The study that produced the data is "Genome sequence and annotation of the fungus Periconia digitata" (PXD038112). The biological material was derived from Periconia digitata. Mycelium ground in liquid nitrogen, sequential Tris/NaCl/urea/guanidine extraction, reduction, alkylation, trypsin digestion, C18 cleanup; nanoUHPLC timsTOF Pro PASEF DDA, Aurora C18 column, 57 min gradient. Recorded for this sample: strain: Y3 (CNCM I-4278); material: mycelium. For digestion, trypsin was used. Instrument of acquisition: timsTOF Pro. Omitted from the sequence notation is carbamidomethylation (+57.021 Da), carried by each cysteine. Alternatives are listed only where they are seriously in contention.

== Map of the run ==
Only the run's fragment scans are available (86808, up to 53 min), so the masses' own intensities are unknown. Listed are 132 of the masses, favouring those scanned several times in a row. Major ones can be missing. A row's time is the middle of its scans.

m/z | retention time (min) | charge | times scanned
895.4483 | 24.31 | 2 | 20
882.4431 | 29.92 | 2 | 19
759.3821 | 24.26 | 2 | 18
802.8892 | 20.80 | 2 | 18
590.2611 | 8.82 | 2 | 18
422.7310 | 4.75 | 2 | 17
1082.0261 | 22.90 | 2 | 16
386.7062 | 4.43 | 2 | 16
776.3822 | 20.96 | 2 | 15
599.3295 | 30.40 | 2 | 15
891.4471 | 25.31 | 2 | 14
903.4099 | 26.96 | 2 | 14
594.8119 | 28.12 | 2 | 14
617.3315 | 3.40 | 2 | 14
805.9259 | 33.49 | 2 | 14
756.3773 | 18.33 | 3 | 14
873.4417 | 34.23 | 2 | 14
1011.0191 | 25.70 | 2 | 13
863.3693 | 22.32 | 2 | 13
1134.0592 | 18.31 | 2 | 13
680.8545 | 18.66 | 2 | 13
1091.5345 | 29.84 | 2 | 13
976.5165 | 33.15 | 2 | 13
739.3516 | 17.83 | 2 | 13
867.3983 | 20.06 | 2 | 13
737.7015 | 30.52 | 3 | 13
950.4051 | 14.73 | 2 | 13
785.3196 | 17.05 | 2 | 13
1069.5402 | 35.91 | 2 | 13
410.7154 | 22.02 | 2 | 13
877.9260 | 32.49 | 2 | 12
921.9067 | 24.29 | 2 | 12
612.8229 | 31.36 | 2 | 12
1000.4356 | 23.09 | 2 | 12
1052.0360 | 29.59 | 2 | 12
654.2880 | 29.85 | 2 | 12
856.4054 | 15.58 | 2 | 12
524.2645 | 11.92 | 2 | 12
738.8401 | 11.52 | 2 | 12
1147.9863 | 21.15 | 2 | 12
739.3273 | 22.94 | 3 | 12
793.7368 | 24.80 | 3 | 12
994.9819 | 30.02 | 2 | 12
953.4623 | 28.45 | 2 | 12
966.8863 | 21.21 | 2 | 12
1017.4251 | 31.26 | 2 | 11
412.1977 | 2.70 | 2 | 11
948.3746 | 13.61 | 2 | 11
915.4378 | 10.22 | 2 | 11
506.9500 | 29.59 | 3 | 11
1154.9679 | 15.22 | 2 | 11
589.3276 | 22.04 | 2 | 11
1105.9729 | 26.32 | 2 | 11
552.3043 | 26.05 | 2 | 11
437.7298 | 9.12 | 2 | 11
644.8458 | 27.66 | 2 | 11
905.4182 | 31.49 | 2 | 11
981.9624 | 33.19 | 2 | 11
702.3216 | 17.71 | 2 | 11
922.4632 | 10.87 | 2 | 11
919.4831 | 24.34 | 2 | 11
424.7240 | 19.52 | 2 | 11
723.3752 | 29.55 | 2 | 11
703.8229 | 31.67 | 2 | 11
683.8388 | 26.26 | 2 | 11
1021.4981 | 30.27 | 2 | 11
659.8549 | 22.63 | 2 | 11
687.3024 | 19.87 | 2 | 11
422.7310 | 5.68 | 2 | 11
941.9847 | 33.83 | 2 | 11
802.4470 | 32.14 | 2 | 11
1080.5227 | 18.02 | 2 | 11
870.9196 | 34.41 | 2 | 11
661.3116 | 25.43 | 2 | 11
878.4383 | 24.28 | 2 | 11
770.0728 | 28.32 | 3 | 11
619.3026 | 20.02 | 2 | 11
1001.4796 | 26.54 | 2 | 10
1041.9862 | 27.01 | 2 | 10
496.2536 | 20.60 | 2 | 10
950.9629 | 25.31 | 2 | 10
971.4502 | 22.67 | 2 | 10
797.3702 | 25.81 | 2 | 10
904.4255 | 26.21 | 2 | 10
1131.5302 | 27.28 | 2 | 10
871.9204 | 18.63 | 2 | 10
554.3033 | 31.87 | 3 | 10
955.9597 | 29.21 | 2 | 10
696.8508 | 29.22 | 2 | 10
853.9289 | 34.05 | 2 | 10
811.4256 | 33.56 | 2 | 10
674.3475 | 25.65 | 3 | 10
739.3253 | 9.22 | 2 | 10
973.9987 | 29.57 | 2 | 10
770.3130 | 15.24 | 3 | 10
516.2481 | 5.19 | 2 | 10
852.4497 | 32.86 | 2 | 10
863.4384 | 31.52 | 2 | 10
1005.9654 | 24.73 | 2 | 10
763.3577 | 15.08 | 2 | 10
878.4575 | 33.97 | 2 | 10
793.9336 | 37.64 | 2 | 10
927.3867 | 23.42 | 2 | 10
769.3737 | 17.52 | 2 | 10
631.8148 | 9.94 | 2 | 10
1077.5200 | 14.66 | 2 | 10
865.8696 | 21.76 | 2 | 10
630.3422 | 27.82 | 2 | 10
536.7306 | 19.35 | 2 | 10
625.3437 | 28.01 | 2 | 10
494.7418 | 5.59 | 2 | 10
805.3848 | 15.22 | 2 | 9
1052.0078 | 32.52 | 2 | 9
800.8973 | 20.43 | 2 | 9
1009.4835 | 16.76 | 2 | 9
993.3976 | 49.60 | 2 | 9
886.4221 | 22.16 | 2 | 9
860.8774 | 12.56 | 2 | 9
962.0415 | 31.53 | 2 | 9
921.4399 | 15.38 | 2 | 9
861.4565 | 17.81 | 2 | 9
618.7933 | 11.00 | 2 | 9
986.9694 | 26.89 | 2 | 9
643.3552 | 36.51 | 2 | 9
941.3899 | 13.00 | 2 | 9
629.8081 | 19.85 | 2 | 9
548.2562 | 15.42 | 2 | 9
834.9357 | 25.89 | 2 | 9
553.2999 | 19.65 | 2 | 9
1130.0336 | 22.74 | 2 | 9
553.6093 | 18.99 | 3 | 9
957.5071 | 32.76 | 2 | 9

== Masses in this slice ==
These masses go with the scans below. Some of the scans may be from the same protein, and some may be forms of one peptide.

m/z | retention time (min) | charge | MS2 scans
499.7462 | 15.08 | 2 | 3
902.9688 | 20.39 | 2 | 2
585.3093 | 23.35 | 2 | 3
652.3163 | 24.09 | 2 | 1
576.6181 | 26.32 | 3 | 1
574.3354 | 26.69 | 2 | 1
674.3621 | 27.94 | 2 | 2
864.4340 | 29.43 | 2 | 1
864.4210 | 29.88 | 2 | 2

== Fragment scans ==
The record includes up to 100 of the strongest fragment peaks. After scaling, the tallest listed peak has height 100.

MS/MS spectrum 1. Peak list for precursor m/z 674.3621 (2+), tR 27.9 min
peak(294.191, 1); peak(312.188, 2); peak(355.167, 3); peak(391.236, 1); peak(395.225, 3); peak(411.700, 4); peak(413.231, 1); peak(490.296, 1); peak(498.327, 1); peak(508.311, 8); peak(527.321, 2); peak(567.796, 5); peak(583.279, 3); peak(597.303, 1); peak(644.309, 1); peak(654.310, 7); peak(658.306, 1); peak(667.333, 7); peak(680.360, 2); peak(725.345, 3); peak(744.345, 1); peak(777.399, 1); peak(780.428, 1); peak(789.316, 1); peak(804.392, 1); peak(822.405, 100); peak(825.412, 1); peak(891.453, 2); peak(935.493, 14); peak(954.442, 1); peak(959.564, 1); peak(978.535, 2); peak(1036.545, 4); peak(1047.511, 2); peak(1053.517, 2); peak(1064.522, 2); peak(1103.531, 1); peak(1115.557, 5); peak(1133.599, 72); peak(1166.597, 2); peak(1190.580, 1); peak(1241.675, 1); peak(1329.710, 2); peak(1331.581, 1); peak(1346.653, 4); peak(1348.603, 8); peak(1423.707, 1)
Candidates:
- TLPTIPAAEVQAH 99%
Fragment annotation:
- y(8), 822.405
- y(11), 1133.599
- y(9), 935.493
- b(5)-H2O, 508.311
- y(6), 654.310
- y(11)-H2O, 1115.557
- y(10), 1036.545
- y(8)²⁺, 411.700
- y(7), 725.345
- y(3), 355.167
- y(5), 583.279
- b(4)-H2O, 395.225
- b(3), 312.188
- b(4), 413.231
- y(8)-H2O, 804.392

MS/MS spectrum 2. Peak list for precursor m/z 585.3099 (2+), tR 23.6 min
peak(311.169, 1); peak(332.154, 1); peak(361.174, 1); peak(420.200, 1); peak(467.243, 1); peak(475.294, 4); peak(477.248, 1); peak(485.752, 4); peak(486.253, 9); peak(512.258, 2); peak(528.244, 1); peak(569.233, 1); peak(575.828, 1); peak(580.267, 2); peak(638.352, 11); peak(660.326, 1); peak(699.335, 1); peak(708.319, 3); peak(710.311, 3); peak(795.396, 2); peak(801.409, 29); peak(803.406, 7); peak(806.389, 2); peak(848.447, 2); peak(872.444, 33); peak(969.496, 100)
Candidates:
- SLPAYYQSLK 98%
Fragment annotation:
- y(8), 969.496
- y(7), 872.444
- y(6), 801.409
- y(5), 638.352
- int. PAYYQS, 710.311

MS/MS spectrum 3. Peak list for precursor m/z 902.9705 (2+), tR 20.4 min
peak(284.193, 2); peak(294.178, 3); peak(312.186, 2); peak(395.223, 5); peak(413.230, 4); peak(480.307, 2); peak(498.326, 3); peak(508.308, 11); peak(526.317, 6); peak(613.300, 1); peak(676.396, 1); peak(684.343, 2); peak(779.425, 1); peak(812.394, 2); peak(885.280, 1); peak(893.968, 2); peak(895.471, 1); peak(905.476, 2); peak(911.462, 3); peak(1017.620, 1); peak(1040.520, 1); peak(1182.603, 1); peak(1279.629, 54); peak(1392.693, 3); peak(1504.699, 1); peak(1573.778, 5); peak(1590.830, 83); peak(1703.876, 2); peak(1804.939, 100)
Against scan 1, this peptide measures about 457.22 Da heavier. The peaks in common include that scan's b(3) and b(4). Shifted by that mass: scan 1's y(3) to 812.394 (y(7) here), y(8) to 1279.629 (y(12) here), y(9) to 1392.693 (y(13) here), y(11) to 1590.830 (y(15) here).
Candidates:
- TLPTIPAAEVQAHNSQK 99%
Fragment annotation:
- parent, 1804.939
- y(15), 1590.830
- y(12), 1279.629
- b(5)-H2O, 508.308
- b(5), 526.317
- b(4)-H2O, 395.223
- y(15)-NH3, 1573.778
- b(4), 413.230
- y(13), 1392.693
- y(8), 911.462
- b(3)-H2O, 294.178
- a(5), 498.326
- a(3), 284.193
- y(7), 812.394
- parent-H2O²⁺, 893.968
- y(6), 684.343
- b(3), 312.186
- y(16), 1703.876
- b(7)-H2O, 676.396
- y(11), 1182.603
- y(9), 1040.520
- y(5), 613.300

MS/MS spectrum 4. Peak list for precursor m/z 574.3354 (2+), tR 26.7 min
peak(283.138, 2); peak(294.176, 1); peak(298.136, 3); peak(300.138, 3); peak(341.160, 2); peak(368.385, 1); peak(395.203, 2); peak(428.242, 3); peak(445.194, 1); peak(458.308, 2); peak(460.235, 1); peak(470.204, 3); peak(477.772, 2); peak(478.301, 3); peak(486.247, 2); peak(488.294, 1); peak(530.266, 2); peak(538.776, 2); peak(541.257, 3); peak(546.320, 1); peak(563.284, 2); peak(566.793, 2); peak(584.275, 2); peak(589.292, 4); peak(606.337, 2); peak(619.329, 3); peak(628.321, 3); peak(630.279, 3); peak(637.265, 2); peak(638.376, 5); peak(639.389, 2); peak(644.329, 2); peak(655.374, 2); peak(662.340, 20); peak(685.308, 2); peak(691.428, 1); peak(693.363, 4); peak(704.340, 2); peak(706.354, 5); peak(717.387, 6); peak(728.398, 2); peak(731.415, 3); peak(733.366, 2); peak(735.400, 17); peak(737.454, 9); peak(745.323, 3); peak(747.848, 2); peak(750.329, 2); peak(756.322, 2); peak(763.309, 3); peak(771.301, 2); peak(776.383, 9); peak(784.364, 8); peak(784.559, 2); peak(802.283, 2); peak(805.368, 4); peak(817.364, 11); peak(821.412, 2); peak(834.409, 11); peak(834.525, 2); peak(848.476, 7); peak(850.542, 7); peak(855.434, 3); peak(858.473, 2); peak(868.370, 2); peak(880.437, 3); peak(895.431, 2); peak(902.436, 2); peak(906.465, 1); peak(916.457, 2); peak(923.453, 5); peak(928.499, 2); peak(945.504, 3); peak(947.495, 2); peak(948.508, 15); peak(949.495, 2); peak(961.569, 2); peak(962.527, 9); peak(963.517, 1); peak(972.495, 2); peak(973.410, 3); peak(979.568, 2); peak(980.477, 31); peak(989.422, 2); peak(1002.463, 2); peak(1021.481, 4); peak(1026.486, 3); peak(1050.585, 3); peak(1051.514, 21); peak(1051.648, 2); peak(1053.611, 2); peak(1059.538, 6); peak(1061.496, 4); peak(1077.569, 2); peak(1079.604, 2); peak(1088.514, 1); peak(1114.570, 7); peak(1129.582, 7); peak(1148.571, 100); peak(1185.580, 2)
Candidates:
- PAEIVPLPPSK 60%
Fragment annotation:
- y(7), 737.454
- y(9)-NH3, 962.527
- y(8), 850.542
- y(6), 638.376
- b(3), 298.136
- y(4), 428.242
- y(10), 1050.585
- y(9), 979.568
- y(9)-H2O, 961.569

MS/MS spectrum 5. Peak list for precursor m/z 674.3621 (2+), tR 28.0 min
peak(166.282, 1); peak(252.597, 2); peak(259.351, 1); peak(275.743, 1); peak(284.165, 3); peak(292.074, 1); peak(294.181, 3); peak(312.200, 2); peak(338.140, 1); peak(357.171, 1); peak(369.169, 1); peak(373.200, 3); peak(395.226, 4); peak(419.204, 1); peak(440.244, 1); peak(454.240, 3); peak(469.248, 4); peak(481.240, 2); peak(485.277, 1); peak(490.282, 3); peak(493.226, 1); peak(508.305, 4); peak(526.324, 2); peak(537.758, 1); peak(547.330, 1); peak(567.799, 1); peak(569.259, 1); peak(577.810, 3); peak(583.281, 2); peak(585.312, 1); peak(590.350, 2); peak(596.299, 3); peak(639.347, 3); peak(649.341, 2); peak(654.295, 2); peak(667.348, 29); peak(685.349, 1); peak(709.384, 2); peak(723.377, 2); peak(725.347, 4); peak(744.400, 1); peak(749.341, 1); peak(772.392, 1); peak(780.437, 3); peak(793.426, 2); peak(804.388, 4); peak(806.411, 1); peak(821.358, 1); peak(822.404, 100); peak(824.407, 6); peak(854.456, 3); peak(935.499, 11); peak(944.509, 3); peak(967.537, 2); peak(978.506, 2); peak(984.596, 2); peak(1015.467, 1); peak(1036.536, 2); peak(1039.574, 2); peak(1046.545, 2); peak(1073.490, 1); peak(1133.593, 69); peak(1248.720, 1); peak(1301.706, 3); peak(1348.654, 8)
The same precursor as scan 1 and at about the same time. The peaks in common include that scan's y(5), y(7), y(8), y(9), y(10) and y(11).
Candidates:
- TLPTIPAAEVQAH 99%
Fragment annotation:
- y(8), 822.404
- y(11), 1133.593
- y(9), 935.499
- y(7), 725.347
- y(8)-H2O, 804.388
- b(5)-H2O, 508.305
- b(4)-H2O, 395.226
- int. PAAEVQ, 596.299
- b(3)-H2O, 294.181
- y(4), 454.240
- y(10), 1036.536
- y(5), 583.281
- b(5), 526.324
- y(3)-NH3, 338.140

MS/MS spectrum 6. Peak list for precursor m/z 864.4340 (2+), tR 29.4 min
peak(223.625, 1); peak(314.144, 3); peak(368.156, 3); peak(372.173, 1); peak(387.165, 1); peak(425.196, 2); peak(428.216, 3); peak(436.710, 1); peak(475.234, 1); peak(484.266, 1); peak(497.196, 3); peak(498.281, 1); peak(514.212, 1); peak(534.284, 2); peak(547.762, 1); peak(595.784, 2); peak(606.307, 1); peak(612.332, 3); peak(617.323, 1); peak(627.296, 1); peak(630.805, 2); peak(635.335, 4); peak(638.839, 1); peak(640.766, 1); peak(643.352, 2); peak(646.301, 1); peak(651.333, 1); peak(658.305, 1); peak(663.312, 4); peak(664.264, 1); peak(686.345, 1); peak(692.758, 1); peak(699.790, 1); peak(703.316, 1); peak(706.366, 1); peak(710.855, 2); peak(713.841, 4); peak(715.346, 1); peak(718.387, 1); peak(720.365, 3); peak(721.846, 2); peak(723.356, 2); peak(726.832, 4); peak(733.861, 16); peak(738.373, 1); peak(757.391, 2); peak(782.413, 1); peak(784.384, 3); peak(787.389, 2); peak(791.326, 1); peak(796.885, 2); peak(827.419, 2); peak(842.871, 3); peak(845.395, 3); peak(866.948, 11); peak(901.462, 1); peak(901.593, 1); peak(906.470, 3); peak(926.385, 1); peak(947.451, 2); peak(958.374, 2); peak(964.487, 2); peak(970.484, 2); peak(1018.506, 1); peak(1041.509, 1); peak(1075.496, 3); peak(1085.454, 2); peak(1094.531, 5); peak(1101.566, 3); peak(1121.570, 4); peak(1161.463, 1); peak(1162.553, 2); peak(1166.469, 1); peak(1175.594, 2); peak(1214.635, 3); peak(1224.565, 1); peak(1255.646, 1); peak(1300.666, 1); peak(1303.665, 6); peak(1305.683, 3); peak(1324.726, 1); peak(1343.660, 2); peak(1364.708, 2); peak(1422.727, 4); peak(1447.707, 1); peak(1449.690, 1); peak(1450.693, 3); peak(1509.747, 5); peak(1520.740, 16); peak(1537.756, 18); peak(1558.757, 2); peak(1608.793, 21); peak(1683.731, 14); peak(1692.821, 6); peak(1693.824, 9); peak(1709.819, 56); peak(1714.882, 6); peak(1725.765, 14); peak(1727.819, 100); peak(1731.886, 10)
Candidates:
- QGQAELSIHEPLYAAT 99%
Fragment annotation:
- b(15), 1608.793
- b(14), 1537.756
- b(14)-NH3, 1520.740
- b(13)²⁺, 733.861
- b(12), 1303.665
- y(6), 635.335
- b(5)-NH3, 497.196
- b(4)-NH3, 368.156
- b(3), 314.144
- y(10), 1101.566
- y(11), 1214.635
- b(10)-H2O, 1075.496
- b(11)²⁺, 595.784
- y(4), 425.196
- b(8), 827.419
- y(12), 1343.660
- b(9)-NH3, 947.451
- b(9), 964.487
- b(6), 627.296
- b(13)-NH3, 1449.690
- y(6)-H2O, 617.323

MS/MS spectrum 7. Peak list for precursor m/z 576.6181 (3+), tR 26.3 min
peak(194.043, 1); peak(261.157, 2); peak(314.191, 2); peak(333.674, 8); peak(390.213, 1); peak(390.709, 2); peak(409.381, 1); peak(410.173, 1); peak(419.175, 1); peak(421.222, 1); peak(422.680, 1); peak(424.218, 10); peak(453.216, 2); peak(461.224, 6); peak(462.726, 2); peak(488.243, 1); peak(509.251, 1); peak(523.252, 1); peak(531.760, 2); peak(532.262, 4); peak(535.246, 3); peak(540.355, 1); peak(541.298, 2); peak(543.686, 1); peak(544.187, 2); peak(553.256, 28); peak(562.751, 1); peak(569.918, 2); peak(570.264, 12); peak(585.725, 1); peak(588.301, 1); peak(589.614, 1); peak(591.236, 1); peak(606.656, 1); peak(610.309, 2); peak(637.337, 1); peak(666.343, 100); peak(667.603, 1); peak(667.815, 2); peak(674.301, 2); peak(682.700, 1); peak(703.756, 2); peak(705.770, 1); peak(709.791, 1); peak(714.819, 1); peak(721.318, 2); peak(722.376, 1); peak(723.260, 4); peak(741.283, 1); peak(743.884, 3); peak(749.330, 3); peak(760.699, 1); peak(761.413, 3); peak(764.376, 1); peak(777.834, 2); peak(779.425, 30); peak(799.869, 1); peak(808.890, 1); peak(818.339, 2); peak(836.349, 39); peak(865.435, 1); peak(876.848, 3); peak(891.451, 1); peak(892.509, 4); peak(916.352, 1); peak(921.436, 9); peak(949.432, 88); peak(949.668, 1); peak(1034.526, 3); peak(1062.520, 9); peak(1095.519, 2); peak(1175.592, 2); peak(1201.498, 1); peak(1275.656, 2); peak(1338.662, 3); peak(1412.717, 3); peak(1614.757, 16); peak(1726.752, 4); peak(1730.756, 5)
Candidates:
- LSDHPGGGDLILEYGGK 99%
Fragment annotation:
- y(6), 666.343
- b(10), 949.432
- b(9), 836.349
- y(7), 779.425
- y(5), 553.256
- y(16), 1614.757
- y(4), 424.218
- b(11), 1062.520
- a(10), 921.436
- y(6)²⁺, 333.674
- y(8), 892.509
- b(5)-H2O, 532.262
- y(5)-H2O, 535.246
- a(11), 1034.526
- y(14), 1412.717
- y(7)-H2O, 761.413
- b(8), 721.318
- b(4), 453.216
- b(11)²⁺, 531.760
- b(12), 1175.592
- y(3), 261.157
- b(9)-H2O, 818.339
- y(13), 1275.656
- b(12)²⁺, 588.301
- y(15)²⁺, 764.376
- y(7)²⁺, 390.213

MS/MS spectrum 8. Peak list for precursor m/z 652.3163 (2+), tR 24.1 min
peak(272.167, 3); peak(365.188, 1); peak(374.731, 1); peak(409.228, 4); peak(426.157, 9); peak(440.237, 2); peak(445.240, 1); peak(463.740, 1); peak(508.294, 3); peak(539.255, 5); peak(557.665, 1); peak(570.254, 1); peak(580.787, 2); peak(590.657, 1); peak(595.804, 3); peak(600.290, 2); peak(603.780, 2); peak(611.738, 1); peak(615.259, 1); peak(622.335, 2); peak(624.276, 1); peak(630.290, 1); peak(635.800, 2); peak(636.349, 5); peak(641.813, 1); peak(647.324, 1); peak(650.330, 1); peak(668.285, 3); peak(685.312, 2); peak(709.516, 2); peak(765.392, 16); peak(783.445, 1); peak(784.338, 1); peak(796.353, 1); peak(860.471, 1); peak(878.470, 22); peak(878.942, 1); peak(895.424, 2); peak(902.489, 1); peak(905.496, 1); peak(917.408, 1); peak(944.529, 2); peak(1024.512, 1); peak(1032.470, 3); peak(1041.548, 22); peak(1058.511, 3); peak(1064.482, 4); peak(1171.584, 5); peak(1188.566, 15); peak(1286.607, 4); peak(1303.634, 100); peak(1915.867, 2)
Candidates:
- DFYLEQVHRP 99%
Fragment annotation:
- parent, 1303.634
- y(8), 1041.548
- y(7), 878.470
- y(6), 765.392
- b(9), 1188.566
- b(3), 426.157
- y(9)-NH3, 1171.584
- b(4), 539.255
- y(5), 636.349
- y(3), 409.228
- b(5), 668.285
- y(2), 272.167
- y(4), 508.294
- b(8), 1032.470
- b(7), 895.424
- b(6), 796.353
- y(8)-NH3, 1024.512
- y(7)-H2O, 860.471
- int. QVH, 365.188

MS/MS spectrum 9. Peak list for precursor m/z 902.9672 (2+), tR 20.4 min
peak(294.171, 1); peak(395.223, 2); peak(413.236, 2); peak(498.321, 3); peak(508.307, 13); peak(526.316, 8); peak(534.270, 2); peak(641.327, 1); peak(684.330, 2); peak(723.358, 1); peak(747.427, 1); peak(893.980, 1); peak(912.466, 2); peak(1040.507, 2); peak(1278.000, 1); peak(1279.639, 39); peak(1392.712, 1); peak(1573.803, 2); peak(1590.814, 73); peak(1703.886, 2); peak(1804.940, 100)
Same precursor as scan 3 and at about the same time. Recurring here: scan 3's b(4), b(5), y(6), y(9), y(12), y(13), y(15) and y(16).
Candidates:
- TLPTIPAAEVQAHNSQK 90%
Fragment annotation:
- parent, 1804.940
- y(15), 1590.814
- y(12), 1279.639
- b(5)-H2O, 508.307
- b(5), 526.316
- a(5), 498.321
- y(15)-NH3, 1573.803
- y(16), 1703.886
- y(6), 684.330
- b(4), 413.236
- y(9), 1040.507
- b(4)-H2O, 395.223
- b(8)-H2O, 747.427
- parent-H2O²⁺, 893.980
- y(13), 1392.712

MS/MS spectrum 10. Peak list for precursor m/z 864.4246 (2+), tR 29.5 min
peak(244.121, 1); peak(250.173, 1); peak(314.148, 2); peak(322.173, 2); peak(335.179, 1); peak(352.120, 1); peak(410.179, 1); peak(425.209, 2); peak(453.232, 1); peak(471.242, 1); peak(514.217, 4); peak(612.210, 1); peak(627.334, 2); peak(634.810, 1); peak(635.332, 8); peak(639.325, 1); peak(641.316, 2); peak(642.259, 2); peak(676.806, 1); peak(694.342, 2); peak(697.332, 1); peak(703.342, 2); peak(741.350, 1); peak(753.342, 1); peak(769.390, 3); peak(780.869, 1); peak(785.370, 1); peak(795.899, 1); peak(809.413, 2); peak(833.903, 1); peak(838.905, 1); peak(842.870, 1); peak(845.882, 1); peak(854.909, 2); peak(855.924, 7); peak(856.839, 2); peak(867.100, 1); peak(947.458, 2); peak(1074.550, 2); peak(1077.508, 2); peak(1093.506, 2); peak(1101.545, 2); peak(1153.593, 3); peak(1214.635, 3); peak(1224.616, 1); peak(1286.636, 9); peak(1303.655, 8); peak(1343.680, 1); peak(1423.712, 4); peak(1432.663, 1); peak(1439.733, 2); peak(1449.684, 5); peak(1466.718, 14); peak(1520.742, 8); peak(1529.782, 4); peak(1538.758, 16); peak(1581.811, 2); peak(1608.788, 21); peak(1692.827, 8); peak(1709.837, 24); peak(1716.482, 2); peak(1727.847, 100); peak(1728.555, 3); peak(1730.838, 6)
The same precursor as scan 6 and at about the same time. The peaks in common include scan 6's b(3), b(12), b(15), y(6), y(10), y(11) and y(12).
Candidates:
- QGQAELSIHEPLYAAT 99%
Fragment annotation:
- parent, 1727.847
- b(15), 1608.788
- b(13), 1466.718
- b(12)-NH3, 1286.636
- y(6), 635.332
- b(14)-NH3, 1520.742
- b(12), 1303.655
- parent-NH3²⁺, 855.924
- b(13)-NH3, 1449.684
- b(5), 514.217
- b(14)²⁺, 769.390
- y(11), 1214.635
- y(15)-H2O, 1581.811
- y(10), 1101.545
- b(10), 1093.506
- b(8)-H2O, 809.413
- b(9)-NH3, 947.458
- y(4), 425.209
- b(3), 314.148
- b(15)-H2O²⁺, 795.899
- y(12), 1343.680

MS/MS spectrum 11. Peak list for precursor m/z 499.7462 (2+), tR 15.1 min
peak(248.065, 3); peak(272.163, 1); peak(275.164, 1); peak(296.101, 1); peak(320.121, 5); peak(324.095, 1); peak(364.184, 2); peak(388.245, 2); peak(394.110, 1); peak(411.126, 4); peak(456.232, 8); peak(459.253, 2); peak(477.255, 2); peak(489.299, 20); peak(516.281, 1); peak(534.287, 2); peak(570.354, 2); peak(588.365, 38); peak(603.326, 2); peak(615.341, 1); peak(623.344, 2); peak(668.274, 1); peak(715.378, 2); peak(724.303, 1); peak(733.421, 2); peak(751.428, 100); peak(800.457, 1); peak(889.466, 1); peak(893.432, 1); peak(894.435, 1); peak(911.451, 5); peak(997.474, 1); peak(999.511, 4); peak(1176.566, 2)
Candidates:
- SCYVTIGAK 99%
Fragment annotation:
- y(7), 751.428
- y(6), 588.365
- y(5), 489.299
- y(8)²⁺, 456.232
- y(8), 911.451
- b(3), 411.126
- b(2), 248.065
- y(6)-H2O, 570.354
- int. YVT, 364.184
- y(4), 388.245
- y(7)-H2O, 733.421
- y(8)-NH3, 894.435
- y(8)-H2O, 893.432
- y(3), 275.164
- int. CY-CO, 296.101
- int. CY, 324.095

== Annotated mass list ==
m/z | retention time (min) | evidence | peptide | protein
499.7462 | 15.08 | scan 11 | SCYVTIGAK | Ceramide very long chain fatty acid hydroxylase (A0A9W4XLL8)
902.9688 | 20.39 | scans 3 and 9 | TLPTIPAAEVQAHNSQK | Ceramide very long chain fatty acid hydroxylase (A0A9W4XLL8)
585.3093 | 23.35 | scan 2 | SLPAYYQSLK | Ceramide very long chain fatty acid hydroxylase (A0A9W4XLL8)
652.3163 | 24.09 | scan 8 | DFYLEQVHRP | Ceramide very long chain fatty acid hydroxylase (A0A9W4XLL8)
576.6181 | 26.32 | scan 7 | LSDHPGGGDLILEYGGK | Ceramide very long chain fatty acid hydroxylase (A0A9W4XLL8)
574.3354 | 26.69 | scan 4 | PAEIVPLPPSK (uncertain) | Ceramide very long chain fatty acid hydroxylase (A0A9W4XLL8), if the peptide is right
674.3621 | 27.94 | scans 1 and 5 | TLPTIPAAEVQAH | Ceramide very long chain fatty acid hydroxylase (A0A9W4XLL8)
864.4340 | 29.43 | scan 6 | QGQAELSIHEPLYAAT | Ceramide very long chain fatty acid hydroxylase (A0A9W4XLL8)
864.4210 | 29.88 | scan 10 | QGQAELSIHEPLYAAT | Ceramide very long chain fatty acid hydroxylase (A0A9W4XLL8)

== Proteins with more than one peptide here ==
- Scans 1, 2, 3, 5, 6, 7, 8, 9, 10 and 11: 7 peptides of Ceramide very long chain fatty acid hydroxylase (PDIGIT_LOCUS9601, A0A9W4XLL8). These scans cover residues 5-30, 38-54, 110-125, 167-176 and 337-346 of its 387 residues. Scan 4 may belong here too.